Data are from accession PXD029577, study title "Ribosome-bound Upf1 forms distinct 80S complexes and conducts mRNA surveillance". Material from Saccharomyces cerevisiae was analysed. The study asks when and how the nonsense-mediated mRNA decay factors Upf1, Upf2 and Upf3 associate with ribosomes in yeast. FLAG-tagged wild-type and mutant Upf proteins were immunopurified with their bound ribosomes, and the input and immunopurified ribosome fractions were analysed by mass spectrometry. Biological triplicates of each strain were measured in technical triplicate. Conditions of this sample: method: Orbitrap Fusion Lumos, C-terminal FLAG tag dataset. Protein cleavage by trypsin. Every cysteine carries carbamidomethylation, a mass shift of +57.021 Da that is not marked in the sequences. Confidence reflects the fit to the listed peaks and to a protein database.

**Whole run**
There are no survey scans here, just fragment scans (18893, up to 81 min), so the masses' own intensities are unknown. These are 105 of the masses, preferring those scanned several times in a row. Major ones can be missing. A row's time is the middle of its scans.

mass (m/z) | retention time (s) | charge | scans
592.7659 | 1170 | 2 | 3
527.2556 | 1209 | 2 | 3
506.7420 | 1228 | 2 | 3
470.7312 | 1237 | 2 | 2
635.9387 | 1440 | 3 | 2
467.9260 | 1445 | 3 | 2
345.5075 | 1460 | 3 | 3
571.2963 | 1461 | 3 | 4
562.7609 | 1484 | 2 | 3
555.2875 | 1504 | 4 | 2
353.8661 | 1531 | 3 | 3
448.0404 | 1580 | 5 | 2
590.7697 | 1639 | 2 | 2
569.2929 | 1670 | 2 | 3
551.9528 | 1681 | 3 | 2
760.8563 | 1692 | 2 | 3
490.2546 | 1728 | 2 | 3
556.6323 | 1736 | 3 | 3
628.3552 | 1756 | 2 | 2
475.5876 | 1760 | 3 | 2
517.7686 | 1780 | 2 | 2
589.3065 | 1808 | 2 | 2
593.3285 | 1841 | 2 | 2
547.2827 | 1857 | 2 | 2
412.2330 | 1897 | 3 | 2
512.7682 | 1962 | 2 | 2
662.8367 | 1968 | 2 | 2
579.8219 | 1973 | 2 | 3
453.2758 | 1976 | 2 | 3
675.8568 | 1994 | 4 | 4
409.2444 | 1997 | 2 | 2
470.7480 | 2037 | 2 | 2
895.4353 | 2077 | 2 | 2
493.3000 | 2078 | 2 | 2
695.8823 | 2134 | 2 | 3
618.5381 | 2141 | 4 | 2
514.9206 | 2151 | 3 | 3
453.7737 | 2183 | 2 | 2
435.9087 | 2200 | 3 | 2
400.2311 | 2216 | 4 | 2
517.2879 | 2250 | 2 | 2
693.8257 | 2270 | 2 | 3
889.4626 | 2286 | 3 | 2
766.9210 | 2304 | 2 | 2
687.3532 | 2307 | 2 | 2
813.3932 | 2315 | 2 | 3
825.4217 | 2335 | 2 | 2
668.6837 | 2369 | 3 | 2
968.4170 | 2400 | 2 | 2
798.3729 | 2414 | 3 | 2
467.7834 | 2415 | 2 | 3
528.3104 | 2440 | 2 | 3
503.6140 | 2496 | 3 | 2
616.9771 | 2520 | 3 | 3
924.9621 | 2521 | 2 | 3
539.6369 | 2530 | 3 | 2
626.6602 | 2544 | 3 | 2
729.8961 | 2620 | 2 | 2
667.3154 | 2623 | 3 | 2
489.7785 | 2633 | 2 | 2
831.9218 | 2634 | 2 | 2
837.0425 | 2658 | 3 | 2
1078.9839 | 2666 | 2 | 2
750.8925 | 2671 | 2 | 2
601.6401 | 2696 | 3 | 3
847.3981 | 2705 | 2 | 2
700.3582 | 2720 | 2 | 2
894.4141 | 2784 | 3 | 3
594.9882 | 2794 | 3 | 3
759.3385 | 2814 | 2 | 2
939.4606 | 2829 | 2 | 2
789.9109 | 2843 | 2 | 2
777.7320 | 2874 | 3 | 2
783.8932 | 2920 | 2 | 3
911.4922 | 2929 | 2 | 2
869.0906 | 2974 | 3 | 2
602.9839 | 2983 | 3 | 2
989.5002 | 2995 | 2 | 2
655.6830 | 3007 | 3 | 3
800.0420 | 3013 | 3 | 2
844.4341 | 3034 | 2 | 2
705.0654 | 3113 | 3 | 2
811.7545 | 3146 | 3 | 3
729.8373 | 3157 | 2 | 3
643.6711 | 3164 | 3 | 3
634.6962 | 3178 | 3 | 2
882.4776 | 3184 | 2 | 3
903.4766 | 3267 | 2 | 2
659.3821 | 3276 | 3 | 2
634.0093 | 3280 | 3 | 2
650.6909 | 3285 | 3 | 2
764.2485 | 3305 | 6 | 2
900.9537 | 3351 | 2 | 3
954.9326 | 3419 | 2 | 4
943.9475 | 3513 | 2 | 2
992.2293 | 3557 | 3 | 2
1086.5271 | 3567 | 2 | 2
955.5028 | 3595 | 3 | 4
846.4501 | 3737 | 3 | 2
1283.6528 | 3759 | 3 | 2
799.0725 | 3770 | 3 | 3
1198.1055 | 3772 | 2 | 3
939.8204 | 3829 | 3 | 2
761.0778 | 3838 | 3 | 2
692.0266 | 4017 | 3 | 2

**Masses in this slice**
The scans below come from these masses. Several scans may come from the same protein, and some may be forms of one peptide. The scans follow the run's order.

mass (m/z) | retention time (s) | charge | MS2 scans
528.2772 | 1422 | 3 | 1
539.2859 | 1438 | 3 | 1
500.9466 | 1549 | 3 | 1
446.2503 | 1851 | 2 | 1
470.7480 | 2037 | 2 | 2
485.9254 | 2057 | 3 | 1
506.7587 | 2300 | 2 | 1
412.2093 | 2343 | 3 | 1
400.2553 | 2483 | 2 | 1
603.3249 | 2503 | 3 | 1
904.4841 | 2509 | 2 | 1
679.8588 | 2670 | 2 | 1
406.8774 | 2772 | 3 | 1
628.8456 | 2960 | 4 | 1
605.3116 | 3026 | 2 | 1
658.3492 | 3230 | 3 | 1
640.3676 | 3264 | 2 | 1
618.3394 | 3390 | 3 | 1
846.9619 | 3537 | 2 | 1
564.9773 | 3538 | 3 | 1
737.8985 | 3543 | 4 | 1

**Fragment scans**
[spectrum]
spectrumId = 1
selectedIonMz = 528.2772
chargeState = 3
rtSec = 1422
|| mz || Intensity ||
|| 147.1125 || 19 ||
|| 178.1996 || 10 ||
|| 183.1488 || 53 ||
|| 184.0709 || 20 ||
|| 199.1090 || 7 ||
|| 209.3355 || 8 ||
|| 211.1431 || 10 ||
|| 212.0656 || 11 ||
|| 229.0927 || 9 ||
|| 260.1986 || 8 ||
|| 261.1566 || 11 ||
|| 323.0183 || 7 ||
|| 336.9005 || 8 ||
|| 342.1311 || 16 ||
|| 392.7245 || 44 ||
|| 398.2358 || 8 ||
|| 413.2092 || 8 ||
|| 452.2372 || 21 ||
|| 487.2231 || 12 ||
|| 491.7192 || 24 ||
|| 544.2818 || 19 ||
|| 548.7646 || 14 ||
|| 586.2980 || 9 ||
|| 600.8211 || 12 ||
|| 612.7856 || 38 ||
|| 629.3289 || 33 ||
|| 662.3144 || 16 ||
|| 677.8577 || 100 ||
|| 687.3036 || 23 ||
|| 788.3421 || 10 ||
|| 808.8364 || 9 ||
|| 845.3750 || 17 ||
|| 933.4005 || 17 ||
Candidate: NRDTVSDGHLEVLK (99%)
From: Myosin-2 (MYO2, P19524)
Peak annotations:
147.11  y1
260.20  y2
398.24  y7^2
487.22  b4
491.72  b9^2
586.30  b5
612.79  b11^2
662.31  b12^2
788.34  b7
845.38  b8

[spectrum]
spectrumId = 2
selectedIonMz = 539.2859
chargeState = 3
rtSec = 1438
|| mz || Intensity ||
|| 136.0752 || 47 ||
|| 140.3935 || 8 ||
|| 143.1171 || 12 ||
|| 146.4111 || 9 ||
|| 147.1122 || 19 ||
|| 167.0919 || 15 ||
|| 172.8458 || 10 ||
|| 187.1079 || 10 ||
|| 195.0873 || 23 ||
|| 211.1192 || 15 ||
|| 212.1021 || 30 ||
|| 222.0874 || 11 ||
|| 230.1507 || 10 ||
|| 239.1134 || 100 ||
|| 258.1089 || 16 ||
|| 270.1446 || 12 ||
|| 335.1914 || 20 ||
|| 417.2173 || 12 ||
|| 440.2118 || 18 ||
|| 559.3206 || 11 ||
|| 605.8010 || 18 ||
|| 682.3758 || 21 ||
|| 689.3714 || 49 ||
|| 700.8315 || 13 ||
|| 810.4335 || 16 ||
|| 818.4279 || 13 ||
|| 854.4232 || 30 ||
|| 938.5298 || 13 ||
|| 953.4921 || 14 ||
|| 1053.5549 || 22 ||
Candidate: THPNIDKQSFLSTK (99%)
From: Coatomer subunit delta (RET2, P43621)
Peak annotations:
147.11  y1
211.12  a2
212.10  PN internal
230.15  y2-18
239.11  b2
335.19  y3
440.21  PNID internal
682.38  y6
689.37  y12^2
810.43  y7
938.53  y8
1053.55  y9

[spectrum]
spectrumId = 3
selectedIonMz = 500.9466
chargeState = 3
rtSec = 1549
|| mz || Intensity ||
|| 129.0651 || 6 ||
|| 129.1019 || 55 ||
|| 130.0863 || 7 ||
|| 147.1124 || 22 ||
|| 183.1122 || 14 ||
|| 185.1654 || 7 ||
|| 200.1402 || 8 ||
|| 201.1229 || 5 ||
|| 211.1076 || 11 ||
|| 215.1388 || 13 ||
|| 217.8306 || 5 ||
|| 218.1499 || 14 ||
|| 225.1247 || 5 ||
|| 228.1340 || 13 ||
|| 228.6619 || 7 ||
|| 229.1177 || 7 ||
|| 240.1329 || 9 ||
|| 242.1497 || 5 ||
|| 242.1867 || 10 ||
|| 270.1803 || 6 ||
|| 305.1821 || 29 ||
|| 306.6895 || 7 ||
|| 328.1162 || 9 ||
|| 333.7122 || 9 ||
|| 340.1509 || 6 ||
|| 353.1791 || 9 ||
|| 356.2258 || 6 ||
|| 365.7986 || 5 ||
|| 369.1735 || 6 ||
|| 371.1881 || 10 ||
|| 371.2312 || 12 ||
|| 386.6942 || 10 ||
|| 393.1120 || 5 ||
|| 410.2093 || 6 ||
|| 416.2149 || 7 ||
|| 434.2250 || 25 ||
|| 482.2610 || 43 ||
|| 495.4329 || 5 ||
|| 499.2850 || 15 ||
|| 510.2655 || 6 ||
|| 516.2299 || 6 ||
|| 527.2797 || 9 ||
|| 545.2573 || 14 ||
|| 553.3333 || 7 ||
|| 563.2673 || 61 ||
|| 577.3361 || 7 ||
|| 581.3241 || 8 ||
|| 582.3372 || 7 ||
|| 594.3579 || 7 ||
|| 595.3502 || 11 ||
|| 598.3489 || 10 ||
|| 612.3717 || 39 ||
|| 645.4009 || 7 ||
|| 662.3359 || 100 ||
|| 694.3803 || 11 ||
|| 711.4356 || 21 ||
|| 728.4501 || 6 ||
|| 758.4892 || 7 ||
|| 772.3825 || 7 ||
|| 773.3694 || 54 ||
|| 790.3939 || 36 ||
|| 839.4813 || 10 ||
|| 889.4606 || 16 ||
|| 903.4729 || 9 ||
Candidate: IKELQVQVEESAK (98%)
From: Myosin-2 (MYO2, P19524)
Peak annotations:
129.10  y1-18
130.09  y1-17
147.11  y1
200.14  y2-18
201.12  y2-17
211.11  VE-18 internal
218.15  y2
228.13  QV internal
229.12  VE internal
242.15  LQ internal
242.19  b2
305.18  y3
306.69  b5^2
356.23  b6^2
371.23  b3
386.69  y7-18^2
416.21  y4-18
434.23  y4
499.29  KELQ internal
545.26  y5-18
563.27  y5
594.36  b5-18
595.35  b5-17
612.37  b5
662.34  y6
694.38  y12^2
711.44  b6
772.38  y7-18
773.37  y7-17
790.39  y7
889.46  y8

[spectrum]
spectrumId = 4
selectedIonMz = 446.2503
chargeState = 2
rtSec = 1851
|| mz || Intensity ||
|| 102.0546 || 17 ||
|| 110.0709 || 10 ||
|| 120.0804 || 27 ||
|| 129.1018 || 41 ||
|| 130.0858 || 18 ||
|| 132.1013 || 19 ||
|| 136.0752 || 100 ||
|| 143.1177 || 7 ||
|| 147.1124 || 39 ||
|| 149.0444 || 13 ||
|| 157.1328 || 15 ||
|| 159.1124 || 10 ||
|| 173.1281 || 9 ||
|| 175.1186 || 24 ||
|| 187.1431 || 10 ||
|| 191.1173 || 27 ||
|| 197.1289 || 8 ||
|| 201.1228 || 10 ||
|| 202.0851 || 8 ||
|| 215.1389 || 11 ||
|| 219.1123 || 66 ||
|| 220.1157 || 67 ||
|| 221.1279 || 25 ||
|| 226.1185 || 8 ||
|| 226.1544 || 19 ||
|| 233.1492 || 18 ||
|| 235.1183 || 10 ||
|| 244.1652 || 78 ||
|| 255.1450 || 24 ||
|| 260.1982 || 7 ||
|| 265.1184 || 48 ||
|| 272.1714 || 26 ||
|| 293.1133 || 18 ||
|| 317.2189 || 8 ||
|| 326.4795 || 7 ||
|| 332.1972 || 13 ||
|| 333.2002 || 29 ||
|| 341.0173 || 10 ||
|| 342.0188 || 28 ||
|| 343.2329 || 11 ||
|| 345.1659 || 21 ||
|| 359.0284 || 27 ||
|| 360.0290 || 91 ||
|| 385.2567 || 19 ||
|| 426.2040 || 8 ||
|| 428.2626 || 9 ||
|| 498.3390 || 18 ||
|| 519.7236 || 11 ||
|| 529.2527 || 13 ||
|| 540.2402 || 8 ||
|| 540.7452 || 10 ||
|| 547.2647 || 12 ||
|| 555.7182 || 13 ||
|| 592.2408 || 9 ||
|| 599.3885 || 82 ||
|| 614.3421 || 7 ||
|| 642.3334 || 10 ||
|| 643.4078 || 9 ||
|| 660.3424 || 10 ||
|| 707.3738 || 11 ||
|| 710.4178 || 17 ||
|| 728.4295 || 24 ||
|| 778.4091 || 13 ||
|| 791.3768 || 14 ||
Candidate: YETLLPR (98%)
From: Alpha-1,3-mannosyltransferase MNN1 (MNN1, P39106)
Peak annotations:
102.05  E immonium
136.08  Y immonium
175.12  y1
255.15  y2-17
265.12  a2
272.17  y2
293.11  b2
385.26  y3
498.34  y4
599.39  y5
710.42  y6-18
728.43  y6

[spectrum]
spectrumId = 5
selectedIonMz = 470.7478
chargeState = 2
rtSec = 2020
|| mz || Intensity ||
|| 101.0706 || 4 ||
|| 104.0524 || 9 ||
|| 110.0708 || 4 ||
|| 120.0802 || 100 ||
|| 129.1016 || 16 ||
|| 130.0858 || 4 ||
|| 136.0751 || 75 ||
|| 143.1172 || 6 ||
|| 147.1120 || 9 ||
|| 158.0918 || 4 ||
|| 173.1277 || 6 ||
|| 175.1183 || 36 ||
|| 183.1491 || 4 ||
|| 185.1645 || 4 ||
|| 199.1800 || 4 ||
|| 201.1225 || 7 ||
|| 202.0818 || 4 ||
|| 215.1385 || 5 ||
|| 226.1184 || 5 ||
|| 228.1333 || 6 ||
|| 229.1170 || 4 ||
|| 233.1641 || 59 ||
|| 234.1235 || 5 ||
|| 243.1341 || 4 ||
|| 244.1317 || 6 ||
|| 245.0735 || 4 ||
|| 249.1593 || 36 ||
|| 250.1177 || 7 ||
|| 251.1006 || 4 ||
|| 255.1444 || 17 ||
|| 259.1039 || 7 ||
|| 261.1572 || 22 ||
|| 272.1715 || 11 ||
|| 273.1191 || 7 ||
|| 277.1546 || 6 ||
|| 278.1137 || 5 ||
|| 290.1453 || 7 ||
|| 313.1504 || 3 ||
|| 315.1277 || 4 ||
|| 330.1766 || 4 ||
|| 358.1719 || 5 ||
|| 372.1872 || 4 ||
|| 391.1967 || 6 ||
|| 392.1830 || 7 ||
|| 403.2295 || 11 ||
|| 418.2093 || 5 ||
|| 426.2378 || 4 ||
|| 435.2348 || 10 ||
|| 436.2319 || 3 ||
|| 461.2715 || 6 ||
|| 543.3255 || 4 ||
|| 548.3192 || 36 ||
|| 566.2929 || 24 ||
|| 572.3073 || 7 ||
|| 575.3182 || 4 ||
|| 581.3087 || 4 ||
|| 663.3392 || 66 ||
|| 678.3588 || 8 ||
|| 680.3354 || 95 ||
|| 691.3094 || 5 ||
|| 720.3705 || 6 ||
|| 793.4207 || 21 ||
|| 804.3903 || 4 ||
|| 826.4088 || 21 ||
Candidate: FLNYIDR (99%)
From: Valine amino-acid permease (BAP3, P41815)
Peak annotations:
120.08  F immonium
136.08  Y immonium
158.09  y1-17
175.12  y1
201.12  ID-28 internal
228.13  LN internal
229.12  ID internal
233.16  a2
250.12  NY-28 internal
261.16  b2
273.12  y2-17
278.11  NY internal
290.15  y2
358.17  b3-17
391.20  LNY internal
403.23  y3
566.29  y4
680.34  y5
793.42  y6
Another precursor seems to contribute: LYDLYPR (2+), giving y2 272.17, b2 277.15, b3 392.18, y3 435.23, y4 548.32, y6 826.41

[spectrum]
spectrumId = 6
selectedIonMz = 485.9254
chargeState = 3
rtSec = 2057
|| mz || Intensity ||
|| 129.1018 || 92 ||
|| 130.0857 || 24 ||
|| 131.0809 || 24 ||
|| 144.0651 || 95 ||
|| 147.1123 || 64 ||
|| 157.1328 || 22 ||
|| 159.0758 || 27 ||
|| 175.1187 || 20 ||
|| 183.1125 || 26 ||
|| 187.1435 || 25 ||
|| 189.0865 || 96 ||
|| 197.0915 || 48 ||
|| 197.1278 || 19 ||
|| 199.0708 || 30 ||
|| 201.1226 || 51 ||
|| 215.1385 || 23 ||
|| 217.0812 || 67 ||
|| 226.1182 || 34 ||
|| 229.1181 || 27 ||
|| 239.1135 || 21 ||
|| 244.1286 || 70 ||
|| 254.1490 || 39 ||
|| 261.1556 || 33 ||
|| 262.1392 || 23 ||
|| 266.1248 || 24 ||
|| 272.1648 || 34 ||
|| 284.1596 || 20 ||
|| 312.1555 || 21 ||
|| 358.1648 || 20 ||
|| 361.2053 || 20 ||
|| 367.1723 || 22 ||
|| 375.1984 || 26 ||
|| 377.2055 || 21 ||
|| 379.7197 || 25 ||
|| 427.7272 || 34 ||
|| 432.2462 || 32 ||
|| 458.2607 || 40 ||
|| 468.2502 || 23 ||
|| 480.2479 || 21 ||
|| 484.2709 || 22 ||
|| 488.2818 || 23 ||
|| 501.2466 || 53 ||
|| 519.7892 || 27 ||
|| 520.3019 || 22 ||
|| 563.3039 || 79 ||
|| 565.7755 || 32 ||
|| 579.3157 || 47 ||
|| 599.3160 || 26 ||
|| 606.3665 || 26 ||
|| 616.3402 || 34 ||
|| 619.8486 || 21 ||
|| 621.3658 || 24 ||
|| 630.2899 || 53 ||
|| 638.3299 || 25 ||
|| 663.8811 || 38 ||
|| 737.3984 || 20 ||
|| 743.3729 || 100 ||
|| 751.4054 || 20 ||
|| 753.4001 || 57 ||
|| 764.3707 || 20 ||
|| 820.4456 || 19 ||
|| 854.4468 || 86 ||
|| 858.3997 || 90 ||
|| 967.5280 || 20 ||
Candidate: QHQLEAGLFAVDK (99%)
From: Alpha-1,3-mannosyltransferase MNN1 (MNN1, P39106)
Peak annotations:
129.10  y1-18
130.09  y1-17
147.11  y1
244.13  y2-18
262.14  y2
266.12  b2
361.21  y3
432.25  y4
480.25  prec-17^3
579.32  y5
764.37  b7
820.45  y8
Another precursor seems to contribute: DTISAITHQLNNK (3+), giving b2 217.08, y2 261.16, y3 375.20, y4 488.28, y5 616.34, y6 753.40, y7 854.45, y8 967.53

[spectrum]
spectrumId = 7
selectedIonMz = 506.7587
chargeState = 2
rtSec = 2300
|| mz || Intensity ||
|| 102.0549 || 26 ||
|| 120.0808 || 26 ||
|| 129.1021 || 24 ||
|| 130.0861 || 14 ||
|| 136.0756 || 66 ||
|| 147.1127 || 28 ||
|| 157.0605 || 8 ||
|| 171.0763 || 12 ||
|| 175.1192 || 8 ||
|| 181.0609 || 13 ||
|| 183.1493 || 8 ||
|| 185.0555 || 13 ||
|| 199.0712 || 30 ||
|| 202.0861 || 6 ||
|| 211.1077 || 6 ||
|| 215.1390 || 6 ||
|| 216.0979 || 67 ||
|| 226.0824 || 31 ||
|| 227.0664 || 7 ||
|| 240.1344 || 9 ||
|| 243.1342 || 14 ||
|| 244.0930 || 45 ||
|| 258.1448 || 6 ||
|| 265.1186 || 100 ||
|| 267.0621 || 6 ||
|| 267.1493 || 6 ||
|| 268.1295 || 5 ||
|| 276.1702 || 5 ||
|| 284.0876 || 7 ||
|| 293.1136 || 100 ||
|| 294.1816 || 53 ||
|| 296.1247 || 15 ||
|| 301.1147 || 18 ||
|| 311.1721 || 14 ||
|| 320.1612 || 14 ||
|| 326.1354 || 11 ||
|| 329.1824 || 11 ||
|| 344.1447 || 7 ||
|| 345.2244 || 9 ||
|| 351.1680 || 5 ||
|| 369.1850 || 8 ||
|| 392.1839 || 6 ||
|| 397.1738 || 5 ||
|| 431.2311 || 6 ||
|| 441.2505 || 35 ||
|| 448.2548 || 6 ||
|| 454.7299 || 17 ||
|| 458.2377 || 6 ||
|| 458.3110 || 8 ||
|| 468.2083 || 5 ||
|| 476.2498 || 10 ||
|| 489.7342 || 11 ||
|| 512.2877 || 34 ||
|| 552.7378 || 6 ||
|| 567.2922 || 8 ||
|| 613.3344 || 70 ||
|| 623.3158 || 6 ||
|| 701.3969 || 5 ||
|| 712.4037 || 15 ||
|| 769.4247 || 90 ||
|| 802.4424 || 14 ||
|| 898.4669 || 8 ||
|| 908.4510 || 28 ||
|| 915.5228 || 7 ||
Candidate: NEGVTAFFK (99%)
From: Mitochondrial GTP/GDP carrier protein 1 (GGC1, P38988)
Peak annotations:
102.05  E immonium
120.08  F immonium
129.10  y1-18
130.09  y1-17
147.11  y1
216.10  a2
226.08  b2-18
227.07  b2-17
240.13  GVT-18 internal
244.09  b2
258.14  GVT internal
276.17  y2-18
284.09  b3-17
294.18  y2
301.11  b3
320.16  TAF internal
329.18  GVTA internal
441.25  y3
512.29  y4
613.33  y5
712.40  y6
769.42  y7
898.47  y8

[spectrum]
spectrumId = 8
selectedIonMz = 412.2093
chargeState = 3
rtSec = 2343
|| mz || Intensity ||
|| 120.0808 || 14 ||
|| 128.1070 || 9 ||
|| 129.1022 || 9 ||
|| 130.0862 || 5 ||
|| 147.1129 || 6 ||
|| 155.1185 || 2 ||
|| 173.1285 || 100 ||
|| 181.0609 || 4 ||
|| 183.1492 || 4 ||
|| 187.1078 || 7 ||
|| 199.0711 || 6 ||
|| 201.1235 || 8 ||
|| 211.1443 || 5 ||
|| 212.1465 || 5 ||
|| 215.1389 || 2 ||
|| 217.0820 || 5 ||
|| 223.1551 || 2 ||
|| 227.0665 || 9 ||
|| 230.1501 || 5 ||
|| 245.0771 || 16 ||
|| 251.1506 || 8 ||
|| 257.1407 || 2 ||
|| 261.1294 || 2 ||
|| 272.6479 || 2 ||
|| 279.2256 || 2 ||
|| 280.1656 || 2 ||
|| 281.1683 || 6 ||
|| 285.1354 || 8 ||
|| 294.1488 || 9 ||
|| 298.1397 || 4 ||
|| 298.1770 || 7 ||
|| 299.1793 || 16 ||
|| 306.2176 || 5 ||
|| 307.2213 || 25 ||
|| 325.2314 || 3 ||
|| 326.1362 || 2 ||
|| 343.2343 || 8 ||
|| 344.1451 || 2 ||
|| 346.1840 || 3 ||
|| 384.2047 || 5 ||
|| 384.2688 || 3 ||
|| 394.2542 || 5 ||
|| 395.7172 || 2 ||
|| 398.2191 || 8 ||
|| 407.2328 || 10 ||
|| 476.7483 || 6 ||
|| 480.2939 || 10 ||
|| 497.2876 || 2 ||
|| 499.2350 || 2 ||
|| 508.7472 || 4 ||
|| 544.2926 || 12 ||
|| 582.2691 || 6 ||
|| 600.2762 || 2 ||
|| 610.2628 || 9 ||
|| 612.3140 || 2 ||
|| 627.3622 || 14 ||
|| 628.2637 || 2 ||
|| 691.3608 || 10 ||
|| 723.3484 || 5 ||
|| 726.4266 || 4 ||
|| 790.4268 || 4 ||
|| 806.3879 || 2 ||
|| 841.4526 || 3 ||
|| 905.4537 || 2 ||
Candidate: SIEDVFHLM[Oxidation]K (99%)
From: Eukaryotic translation initiation factor 3 subunit A (RPG1, P38249)
Peak annotations:
120.08  F immonium
129.10  y1-18
130.09  y1-17
147.11  y1
173.13  a2
201.12  b2
217.08  ED-28 internal
223.16  HL-28 internal
227.07  ED-18 internal
230.15  y2-64
245.08  ED internal
251.15  HL internal
257.14  FH-28 internal
261.13  LM[Oxidation] internal
272.65  y4^2
285.14  FH internal
294.15  y2
326.14  EDV-18 internal
343.23  y3-64
344.15  EDV internal
346.18  y5^2
384.20  VFH internal
395.72  y6^2
398.22  FHL internal
407.23  y3
480.29  y4-64
497.29  VFHL internal
508.75  y8-18^2
544.29  y4
627.36  y5-64
691.36  y5
726.43  y6-64
790.43  y6
841.45  y7-64
905.45  y7

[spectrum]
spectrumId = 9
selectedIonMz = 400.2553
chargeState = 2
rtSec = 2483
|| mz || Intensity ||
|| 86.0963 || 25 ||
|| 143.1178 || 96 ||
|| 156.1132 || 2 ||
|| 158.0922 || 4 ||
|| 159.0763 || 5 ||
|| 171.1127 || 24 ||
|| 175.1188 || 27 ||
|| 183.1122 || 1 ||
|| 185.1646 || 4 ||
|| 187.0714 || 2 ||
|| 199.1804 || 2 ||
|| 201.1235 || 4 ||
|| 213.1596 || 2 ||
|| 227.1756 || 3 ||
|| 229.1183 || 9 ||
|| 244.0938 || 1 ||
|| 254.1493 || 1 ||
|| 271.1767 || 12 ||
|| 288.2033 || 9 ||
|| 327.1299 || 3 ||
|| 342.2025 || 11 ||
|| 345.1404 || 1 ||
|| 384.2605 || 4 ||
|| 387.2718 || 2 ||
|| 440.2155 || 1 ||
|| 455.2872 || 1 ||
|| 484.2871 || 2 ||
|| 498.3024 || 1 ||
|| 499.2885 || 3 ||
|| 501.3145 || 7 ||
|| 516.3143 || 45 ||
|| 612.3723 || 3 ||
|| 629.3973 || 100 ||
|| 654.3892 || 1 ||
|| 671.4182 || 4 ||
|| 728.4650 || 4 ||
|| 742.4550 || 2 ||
Candidate: AVLDLLR (60%); or AVLDILR (35%)
These differ only by I and L, which have the same mass.
From: Eukaryotic translation initiation factor 3 subunit A (RPG1, P38249) (or a close relative)
Peak annotations for the first candidate:
86.10  L/I immonium
143.12  a2
158.09  y1-17
171.11  b2
175.12  y1
185.16  VL-28 internal
199.18  LL-28 internal
201.12  LD-28 internal
213.16  VL internal
227.18  LL internal
229.12  LD internal
271.18  y2-17
288.20  y2
342.20  LDL internal
384.26  y3-17
455.29  LDLL internal
498.30  y4-18
499.29  y4-17
516.31  y4
612.37  y5-17
629.40  y5
728.47  y6

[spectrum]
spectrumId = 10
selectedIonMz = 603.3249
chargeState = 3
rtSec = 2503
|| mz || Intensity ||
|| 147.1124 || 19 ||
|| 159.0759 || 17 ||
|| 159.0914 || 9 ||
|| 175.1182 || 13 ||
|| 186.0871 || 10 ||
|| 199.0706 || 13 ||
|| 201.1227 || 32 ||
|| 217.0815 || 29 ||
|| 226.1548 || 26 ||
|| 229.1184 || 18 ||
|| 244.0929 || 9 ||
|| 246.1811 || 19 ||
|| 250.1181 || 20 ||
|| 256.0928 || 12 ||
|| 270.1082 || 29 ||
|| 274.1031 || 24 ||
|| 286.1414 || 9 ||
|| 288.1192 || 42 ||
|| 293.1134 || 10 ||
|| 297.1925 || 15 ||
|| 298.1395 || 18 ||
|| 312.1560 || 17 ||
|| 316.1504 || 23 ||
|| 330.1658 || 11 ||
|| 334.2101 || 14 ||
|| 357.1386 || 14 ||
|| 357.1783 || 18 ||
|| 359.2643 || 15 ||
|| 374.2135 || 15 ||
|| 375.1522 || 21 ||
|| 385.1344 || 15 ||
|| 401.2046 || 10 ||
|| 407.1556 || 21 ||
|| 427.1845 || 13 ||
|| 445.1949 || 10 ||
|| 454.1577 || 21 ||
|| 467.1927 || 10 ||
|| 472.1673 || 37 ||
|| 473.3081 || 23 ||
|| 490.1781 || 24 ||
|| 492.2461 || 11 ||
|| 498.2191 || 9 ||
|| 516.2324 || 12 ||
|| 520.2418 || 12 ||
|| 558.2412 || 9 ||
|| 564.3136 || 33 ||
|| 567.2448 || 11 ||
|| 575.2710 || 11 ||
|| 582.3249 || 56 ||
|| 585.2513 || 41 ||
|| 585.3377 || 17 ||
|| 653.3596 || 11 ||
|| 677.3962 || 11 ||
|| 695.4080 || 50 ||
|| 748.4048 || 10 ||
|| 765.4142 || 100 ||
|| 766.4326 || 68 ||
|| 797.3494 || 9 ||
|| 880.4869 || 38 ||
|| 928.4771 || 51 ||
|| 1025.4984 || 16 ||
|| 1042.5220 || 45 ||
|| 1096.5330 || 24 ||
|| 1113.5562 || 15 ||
Candidate: APKPSTLANYYENLVK (99%)
From: Eukaryotic translation initiation factor 3 subunit A (RPG1, P38249)
Peak annotations:
147.11  y1
186.09  AN internal
226.15  PK internal
244.09  EN internal
246.18  y2
286.14  PST internal
293.11  YE internal
297.19  b3
357.18  ENL internal
359.26  y3
407.16  YEN internal
473.31  y4
520.24  YENL internal
564.31  b6-18
582.32  b6
677.40  b7-18
695.41  b7
765.41  y6
880.49  b9
928.48  y7
1025.50  y8-17
1042.52  y8
1096.53  y9-17
1113.56  y9

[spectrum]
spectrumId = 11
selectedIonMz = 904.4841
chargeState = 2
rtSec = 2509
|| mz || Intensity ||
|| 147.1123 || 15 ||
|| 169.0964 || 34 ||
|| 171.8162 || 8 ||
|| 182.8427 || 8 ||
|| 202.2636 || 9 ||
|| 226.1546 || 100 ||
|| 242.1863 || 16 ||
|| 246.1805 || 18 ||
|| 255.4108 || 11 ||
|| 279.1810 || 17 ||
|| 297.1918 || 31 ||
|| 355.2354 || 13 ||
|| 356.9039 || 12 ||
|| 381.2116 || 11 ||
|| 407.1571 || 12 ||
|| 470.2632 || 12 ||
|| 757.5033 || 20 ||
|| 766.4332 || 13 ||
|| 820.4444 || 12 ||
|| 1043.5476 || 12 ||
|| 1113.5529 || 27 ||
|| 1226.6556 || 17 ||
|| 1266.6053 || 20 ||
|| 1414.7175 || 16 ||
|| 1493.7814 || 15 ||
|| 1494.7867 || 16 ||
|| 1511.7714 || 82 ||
The same neutral mass as scan 10, in a different charge state and at about the same time. Recurring here: scan 10's b3, y1, y2 and y9.
Candidate: APKPSTLANYYENLVK (99%)
From: Eukaryotic translation initiation factor 3 subunit A (RPG1, P38249)
Peak annotations:
147.11  y1
169.10  b2
226.15  PK internal
246.18  y2
279.18  b3-18
297.19  b3
407.16  YEN internal
470.26  PSTLA internal
1043.55  b10
1113.55  y9
1414.72  y12
1511.77  y13

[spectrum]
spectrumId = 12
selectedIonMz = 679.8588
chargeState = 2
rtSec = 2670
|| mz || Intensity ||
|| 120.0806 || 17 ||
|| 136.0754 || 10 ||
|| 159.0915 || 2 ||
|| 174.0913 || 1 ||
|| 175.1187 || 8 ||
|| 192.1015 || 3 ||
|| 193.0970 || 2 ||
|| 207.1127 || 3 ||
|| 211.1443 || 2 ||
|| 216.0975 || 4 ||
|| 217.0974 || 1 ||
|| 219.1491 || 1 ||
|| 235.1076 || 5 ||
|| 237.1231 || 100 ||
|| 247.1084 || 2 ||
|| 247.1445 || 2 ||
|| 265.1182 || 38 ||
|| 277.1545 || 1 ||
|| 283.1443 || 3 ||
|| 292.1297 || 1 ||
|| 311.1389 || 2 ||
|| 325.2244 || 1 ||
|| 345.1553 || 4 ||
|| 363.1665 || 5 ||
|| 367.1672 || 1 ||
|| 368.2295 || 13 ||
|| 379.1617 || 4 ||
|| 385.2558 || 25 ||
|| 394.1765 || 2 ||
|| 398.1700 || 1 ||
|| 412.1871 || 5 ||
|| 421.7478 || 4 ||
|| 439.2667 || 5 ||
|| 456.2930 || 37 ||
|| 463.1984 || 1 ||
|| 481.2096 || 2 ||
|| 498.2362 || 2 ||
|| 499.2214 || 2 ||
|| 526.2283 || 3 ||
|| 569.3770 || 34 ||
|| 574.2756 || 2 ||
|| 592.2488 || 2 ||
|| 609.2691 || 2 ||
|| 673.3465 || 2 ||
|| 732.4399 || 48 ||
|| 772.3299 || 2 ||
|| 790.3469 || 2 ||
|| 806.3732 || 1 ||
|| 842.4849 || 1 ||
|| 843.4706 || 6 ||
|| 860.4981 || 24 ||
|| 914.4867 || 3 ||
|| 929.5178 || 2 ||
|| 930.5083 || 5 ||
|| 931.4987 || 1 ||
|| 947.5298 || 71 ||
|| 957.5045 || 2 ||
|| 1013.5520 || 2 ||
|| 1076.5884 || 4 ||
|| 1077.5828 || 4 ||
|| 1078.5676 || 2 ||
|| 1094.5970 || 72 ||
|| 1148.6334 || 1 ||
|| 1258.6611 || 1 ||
Candidate: TYFSQYIAPLR (99%)
From: Eukaryotic translation initiation factor 3 subunit A (RPG1, P38249)
Peak annotations:
120.08  F immonium
136.08  Y immonium
175.12  y1
207.11  FS-28 internal
211.14  PL internal
216.10  SQ internal
217.10  FS-18 internal
235.11  FS internal
237.12  a2
247.11  b2-18
265.12  b2
277.15  YI internal
283.14  YF-28 internal
292.13  QY internal
311.14  YF internal
345.16  FSQ-18 internal
363.17  FSQ internal
368.23  y3-17
379.16  SQY internal
385.26  y3
394.18  b3-18
398.17  YFS internal
412.19  b3
439.27  y4-17
456.29  y4
481.21  b4-18
499.22  b4
526.23  YFSQ internal
569.38  y5
609.27  b5-18
732.44  y6
772.33  b6-18
790.35  b6
843.47  y7-17
860.50  y7
929.52  y8-18
930.51  y8-17
947.53  y8
1076.59  y9-18
1077.58  y9-17
1094.60  y9

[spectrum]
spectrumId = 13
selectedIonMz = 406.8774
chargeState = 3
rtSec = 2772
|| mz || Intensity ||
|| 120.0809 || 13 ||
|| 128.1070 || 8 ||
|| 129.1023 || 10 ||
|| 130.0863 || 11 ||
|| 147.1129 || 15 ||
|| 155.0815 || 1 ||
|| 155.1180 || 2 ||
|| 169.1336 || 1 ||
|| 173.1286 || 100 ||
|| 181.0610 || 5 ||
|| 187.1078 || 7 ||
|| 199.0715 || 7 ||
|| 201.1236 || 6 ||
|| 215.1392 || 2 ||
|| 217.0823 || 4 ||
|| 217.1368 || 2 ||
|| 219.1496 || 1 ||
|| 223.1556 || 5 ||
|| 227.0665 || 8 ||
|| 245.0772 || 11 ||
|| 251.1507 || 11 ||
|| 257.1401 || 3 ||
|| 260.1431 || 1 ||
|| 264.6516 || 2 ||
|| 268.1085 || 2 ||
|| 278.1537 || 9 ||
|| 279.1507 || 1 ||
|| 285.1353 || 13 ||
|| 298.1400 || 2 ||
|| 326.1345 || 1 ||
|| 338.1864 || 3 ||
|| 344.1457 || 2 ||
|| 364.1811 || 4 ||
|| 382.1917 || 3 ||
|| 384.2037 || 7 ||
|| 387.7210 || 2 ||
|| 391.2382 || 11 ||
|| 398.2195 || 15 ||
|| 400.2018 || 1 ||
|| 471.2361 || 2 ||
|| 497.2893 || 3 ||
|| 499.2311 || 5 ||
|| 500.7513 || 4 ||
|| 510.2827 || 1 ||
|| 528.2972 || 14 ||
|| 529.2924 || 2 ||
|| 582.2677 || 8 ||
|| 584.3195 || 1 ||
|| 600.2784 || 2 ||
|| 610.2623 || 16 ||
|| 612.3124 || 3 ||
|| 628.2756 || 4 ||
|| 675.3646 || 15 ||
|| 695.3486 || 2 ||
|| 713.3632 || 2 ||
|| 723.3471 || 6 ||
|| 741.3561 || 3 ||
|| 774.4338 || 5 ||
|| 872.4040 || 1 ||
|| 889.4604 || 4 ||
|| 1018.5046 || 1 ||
Relative to scan 8, this peptide measures about 16.00 Da lighter. The peaks in common include scan 8's b2 and y1. Moved by the same mass, divided by the ion's charge: scan 8's y2 to 278.15, y3 to 391.24, y4 to 528.30, y4^2 to 264.65, y5 to 675.36.
Candidate: SIEDVFHLMK (99%)
From: Eukaryotic translation initiation factor 3 subunit A (RPG1, P38249)
Peak annotations:
120.08  F immonium
129.10  y1-18
130.09  y1-17
147.11  y1
173.13  a2
201.12  b2
217.08  ED-28 internal
223.16  HL-28 internal
227.07  ED-18 internal
245.08  ED internal
251.15  HL internal
257.14  FH-28 internal
260.14  y2-18
264.65  y4^2
278.15  y2
285.14  FH internal
326.13  EDV-18 internal
338.19  y5^2
344.15  EDV internal
382.19  HLM internal
384.20  VFH internal
387.72  y6^2
391.24  y3
398.22  FHL internal
471.24  b8^2
497.29  VFHL internal
499.23  DVFH internal
500.75  y8-18^2
510.28  y4-18
528.30  y4
675.36  y5
774.43  y6
889.46  y7
1018.50  y8

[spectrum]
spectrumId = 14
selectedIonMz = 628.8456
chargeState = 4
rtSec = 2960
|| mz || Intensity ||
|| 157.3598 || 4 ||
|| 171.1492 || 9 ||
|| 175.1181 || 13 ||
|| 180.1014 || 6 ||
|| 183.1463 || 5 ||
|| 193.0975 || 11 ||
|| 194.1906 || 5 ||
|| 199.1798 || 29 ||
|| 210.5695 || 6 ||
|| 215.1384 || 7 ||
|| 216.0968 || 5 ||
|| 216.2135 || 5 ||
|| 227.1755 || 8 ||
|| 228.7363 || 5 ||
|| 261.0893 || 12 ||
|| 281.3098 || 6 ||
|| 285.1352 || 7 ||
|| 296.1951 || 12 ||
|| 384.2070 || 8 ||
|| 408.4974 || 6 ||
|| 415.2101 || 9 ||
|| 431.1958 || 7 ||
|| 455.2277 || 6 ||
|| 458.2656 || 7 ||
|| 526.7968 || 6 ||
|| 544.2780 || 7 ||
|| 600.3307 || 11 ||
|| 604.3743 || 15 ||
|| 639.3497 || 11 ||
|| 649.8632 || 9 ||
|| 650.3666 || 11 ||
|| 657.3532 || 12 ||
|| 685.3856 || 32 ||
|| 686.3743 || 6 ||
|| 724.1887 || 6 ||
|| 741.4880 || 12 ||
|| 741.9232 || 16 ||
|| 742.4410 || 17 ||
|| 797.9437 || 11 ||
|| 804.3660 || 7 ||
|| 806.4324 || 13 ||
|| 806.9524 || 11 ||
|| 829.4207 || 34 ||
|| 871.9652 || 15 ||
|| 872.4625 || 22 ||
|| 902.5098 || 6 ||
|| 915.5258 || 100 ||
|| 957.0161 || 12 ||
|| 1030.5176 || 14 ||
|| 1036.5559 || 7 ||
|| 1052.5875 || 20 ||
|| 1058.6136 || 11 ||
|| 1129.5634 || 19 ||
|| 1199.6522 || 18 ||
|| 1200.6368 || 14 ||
Candidate: LLGSASAGIMEIAVFHPVDTISKR (99%)
From: Mitochondrial GTP/GDP carrier protein 1 (GGC1, P38988)
Peak annotations:
175.12  y1
199.18  a2
215.14  TI internal
216.10  GSA internal
227.18  b2
261.09  ME internal
285.14  FH internal
431.20  GIME internal
458.27  y8^2
526.80  y9^2
600.33  b7
604.37  y5
639.35  b8-18
649.86  y11^2
650.37  y11^2 13C
657.35  b8
685.39  y12^2
741.92  y13^2
797.94  y14-17^2
806.43  y14^2
871.97  y15^2
872.46  y15^2 13C
915.53  y8
957.02  y17^2
1030.52  b11
1052.59  y9
1199.65  y10

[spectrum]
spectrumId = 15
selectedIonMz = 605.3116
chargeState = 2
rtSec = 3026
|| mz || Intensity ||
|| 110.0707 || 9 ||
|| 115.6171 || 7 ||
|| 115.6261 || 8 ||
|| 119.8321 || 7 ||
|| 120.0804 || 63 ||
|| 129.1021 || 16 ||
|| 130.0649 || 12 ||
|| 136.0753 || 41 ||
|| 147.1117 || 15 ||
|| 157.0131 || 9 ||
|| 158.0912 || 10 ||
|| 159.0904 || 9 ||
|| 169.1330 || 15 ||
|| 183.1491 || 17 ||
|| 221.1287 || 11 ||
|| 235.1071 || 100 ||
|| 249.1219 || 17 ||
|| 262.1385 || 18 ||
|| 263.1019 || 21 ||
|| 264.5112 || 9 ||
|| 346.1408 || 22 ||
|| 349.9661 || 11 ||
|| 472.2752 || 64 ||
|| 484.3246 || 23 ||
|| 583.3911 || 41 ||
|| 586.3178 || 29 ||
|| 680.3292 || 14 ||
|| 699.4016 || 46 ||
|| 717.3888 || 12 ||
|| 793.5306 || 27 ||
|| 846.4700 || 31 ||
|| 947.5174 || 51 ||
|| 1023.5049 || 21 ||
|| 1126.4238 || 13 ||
Candidate: DFTFLNPLDK (99%)
From: Valine amino-acid permease (BAP3, P41815)
Peak annotations:
120.08  F immonium
129.10  y1-18
147.11  y1
221.13  FT-28 internal
235.11  a2
249.12  FT internal
262.14  y2
263.10  b2
346.14  b3-18
472.28  y4
586.32  y5
699.40  y6
846.47  y7
947.52  y8

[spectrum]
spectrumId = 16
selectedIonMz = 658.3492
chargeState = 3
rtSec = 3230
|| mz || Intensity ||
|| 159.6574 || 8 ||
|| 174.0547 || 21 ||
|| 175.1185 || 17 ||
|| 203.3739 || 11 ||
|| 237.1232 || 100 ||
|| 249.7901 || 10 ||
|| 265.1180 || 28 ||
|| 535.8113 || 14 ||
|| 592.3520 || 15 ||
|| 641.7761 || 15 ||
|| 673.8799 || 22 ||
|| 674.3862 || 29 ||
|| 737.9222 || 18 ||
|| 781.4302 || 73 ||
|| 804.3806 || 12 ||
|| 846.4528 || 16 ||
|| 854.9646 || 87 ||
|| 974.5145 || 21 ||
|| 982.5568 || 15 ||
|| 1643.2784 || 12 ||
Candidate: TYFSQYIAPLRDVIMR (90%)
From: Eukaryotic translation initiation factor 3 subunit A (RPG1, P38249)
Peak annotations:
175.12  y1
237.12  a2
265.12  b2
535.81  y9^2
592.35  y10^2
673.88  y11^2
674.39  y11^2 13C
781.43  y13^2
846.45  y14-17^2
854.96  y14^2
982.56  y8-17

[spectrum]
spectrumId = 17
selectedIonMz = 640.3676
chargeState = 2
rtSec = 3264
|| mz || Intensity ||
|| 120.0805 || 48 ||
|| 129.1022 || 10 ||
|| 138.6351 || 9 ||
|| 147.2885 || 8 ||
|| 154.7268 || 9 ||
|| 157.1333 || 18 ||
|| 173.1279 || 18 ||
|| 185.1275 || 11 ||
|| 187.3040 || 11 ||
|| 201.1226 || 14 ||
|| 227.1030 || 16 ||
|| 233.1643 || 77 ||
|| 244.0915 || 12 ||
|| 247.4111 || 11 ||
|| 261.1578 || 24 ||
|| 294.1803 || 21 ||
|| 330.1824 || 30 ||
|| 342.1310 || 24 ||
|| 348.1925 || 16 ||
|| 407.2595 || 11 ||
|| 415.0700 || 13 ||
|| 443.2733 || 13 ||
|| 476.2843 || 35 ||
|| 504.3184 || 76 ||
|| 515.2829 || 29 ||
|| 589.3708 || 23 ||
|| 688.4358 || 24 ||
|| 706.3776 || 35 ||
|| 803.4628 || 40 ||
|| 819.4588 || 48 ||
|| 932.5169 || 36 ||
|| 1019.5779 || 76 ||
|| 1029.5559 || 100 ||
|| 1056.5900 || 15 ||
Candidate: LFSLISDPIFK (99%)
From: ARF guanine-nucleotide exchange factor 1 (GEA1, P47102)
Peak annotations:
120.08  F immonium
129.10  y1-18
173.13  SL-28 internal
201.12  SL internal
233.16  a2
261.16  b2
294.18  y2
330.18  b3-18
348.19  b3
407.26  y3
504.32  y4
706.38  y6
819.46  y7
1019.58  y9

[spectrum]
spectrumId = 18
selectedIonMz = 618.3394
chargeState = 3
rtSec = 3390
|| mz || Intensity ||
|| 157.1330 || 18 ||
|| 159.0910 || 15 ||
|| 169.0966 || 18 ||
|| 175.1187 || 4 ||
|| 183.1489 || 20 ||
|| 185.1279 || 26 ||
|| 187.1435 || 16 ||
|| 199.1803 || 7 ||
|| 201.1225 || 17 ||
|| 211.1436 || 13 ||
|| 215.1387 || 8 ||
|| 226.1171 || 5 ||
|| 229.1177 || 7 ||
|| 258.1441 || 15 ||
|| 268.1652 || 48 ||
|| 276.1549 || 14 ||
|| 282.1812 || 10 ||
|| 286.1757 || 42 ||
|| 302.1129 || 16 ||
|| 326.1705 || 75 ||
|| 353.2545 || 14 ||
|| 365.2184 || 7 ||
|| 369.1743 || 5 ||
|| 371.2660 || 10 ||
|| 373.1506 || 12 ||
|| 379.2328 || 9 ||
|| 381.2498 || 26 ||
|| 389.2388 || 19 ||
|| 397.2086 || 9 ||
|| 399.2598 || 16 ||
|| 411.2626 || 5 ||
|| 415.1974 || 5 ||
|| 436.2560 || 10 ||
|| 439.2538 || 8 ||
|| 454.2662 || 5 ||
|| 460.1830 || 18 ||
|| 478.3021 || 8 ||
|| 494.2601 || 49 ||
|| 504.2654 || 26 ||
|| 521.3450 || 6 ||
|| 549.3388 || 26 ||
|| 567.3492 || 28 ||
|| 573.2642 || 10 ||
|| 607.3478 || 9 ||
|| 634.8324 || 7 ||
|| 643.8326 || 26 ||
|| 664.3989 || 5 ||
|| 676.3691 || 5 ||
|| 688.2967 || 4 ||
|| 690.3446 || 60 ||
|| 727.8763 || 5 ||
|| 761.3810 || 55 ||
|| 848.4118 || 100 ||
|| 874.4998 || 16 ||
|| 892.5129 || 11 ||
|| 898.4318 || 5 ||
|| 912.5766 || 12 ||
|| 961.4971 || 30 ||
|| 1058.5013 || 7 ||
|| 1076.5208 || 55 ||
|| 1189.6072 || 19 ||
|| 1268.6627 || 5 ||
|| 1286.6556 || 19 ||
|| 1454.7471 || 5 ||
Candidate: LATLPAPLDLSAWDIEK (99%)
From: Eukaryotic translation initiation factor 3 subunit A (RPG1, P38249)
Peak annotations:
157.13  a2
159.09  W immonium
169.10  PA internal
183.15  LP-28 internal
185.13  b2
187.14  TL-28 internal
201.12  LS internal
211.14  LP internal
215.14  TL internal
229.12  LD internal
258.14  y2-18
268.17  b3-18
276.15  y2
282.18  LPA internal
286.18  b3
302.11  WD internal
326.17  PLD internal
371.27  a4
373.15  AWD internal
379.23  LPAP internal
381.25  b4-18
389.24  y3
397.21  APLD internal
399.26  b4
415.20  WDI internal
439.25  PLDL internal
460.18  SAWD internal
478.30  b5-18
494.26  PAPLD internal
504.27  y4
549.34  b6-18
567.35  b6
607.35  PAPLDL internal
634.83  y11-18^2
643.83  y11^2
664.40  b7
690.34  y5
727.88  y13^2
761.38  y6
848.41  y7
874.50  b9-18
892.51  b9
961.50  y8
1076.52  y9
1189.61  y10
1286.66  y11
1454.75  y13

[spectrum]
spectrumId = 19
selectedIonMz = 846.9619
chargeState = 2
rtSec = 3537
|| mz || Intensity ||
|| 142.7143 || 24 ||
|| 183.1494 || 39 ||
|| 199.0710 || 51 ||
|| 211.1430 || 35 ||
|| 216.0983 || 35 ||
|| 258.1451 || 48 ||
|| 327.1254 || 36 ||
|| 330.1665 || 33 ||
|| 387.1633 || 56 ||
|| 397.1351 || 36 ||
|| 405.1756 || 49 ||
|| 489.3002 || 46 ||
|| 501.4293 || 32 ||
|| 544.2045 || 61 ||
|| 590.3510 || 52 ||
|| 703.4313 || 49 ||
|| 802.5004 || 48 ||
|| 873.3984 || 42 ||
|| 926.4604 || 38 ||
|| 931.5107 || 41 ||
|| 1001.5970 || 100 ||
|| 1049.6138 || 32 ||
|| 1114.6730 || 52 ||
Candidate: QSESFLAQVLTTIQK (99%)
From: Myosin-2 (MYO2, P19524)
Peak annotations:
199.07  b2-17
216.10  b2
258.15  y2-17
327.13  b3-18
489.30  y4
590.35  y5
703.43  y6
802.50  y7
873.40  b8-18
1001.60  y9
1114.67  y10

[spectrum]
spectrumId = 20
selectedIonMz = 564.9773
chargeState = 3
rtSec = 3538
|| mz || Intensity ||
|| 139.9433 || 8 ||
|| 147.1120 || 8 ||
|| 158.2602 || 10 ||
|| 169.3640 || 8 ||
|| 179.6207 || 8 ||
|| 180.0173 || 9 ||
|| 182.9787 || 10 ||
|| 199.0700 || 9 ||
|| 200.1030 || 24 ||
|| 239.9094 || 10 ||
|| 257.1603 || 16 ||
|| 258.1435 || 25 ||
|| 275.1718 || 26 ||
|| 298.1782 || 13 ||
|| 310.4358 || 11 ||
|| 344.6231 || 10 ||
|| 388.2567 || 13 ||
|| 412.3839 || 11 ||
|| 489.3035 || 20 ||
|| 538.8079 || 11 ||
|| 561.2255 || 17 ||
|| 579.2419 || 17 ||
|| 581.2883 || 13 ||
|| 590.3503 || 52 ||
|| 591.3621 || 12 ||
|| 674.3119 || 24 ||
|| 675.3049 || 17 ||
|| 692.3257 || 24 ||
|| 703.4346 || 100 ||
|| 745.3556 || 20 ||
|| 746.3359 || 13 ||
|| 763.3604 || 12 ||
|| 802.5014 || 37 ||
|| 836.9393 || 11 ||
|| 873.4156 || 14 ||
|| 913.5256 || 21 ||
Same neutral mass as scan 19, in a different charge state and at about the same time. Recurring here: that scan's y4, y5, y6 and y7.
Candidate: QSESFLAQVLTTIQK (99%)
From: Myosin-2 (MYO2, P19524)
Peak annotations:
147.11  y1
199.07  b2-17
200.10  AQ internal
257.16  y2-18
258.14  y2-17
275.17  y2
388.26  y3
489.30  y4
561.23  b5-18
579.24  b5
590.35  y5
674.31  b6-18
675.30  b6-17
692.33  b6
703.43  y6
745.36  b7-18
746.34  b7-17
763.36  b7
802.50  y7
873.42  b8-18

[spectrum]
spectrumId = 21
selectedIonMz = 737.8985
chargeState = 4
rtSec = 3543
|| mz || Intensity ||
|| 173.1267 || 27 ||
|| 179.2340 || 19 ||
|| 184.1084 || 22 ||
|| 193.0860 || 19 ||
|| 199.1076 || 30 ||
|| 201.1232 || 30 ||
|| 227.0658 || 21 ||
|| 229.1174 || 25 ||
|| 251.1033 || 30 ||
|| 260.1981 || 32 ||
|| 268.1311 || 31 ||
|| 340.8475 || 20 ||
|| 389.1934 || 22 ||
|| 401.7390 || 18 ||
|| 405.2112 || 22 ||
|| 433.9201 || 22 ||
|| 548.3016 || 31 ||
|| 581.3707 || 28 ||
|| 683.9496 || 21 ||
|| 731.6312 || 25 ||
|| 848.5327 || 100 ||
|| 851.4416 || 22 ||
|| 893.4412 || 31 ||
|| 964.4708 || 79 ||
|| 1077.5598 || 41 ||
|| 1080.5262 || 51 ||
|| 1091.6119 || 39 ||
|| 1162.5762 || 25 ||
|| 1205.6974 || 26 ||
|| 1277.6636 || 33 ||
Candidate: NPPILEATEDLTSLSYLNEPAVLHAIK (60%)
From: Myosin-2 (MYO2, P19524), if the peptide is right
Peak annotations:
184.11  a2
260.20  y2
405.21  b4-17
581.37  y5
848.53  y8
1080.53  b10
1091.61  y10

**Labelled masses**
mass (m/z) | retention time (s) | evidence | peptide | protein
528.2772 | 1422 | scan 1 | NRDTVSDGHLEVLK | MYO2
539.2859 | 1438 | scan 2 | THPNIDKQSFLSTK | RET2
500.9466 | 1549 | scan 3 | IKELQVQVEESAK | MYO2
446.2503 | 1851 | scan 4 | YETLLPR | MNN1
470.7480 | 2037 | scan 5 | FLNYIDR | BAP3
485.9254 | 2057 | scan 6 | QHQLEAGLFAVDK | MNN1
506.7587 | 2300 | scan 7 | NEGVTAFFK | GGC1
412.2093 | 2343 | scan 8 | SIEDVFHLM[Oxidation]K | RPG1
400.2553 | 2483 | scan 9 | AVLDLLR (I or L uncertain) | RPG1 (or a close relative)
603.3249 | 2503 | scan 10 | APKPSTLANYYENLVK | RPG1
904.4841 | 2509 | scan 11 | APKPSTLANYYENLVK | RPG1
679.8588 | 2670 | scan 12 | TYFSQYIAPLR | RPG1
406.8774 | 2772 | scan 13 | SIEDVFHLMK | RPG1
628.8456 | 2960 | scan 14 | LLGSASAGIMEIAVFHPVDTISKR | GGC1
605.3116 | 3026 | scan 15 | DFTFLNPLDK | BAP3
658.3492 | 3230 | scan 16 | TYFSQYIAPLRDVIMR | RPG1
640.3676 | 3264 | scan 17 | LFSLISDPIFK | GEA1
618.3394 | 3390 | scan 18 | LATLPAPLDLSAWDIEK | RPG1
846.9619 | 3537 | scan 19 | QSESFLAQVLTTIQK | MYO2
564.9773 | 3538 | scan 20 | QSESFLAQVLTTIQK | MYO2
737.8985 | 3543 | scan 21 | NPPILEATEDLTSLSYLNEPAVLHAIK (uncertain) | MYO2, if the peptide is right

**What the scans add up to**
- Scans 1, 3, 19 and 20: 3 peptides of Myosin-2 (MYO2, P19524). These scans cover residues 581-594, 968-980 and 1220-1234 of its 1574 residues. Scan 21 may belong here too.
- Scans 4 and 6: 2 peptides of Alpha-1,3-mannosyltransferase MNN1 (MNN1, P39106). These scans cover residues 473-479 and 521-533 of its 762 residues.
- Scans 5 and 15: 2 peptides of Valine amino-acid permease (BAP3, P41815). These scans cover residues 413-419 and 555-564 of its 604 residues.
- Scans 7 and 14: 2 peptides of Mitochondrial GTP/GDP carrier protein 1 (GGC1, P38988). These scans cover residues 14-37 and 259-267 of its 300 residues.
- Scans 8, 9, 10, 11, 12, 13, 16 and 18: 6 peptides of Eukaryotic translation initiation factor 3 subunit A (RPG1, P38249). These scans cover residues 164-170, 259-268, 273-288, 415-430 and 451-467 of its 964 residues. 1 of the peptides could also come from a close relative.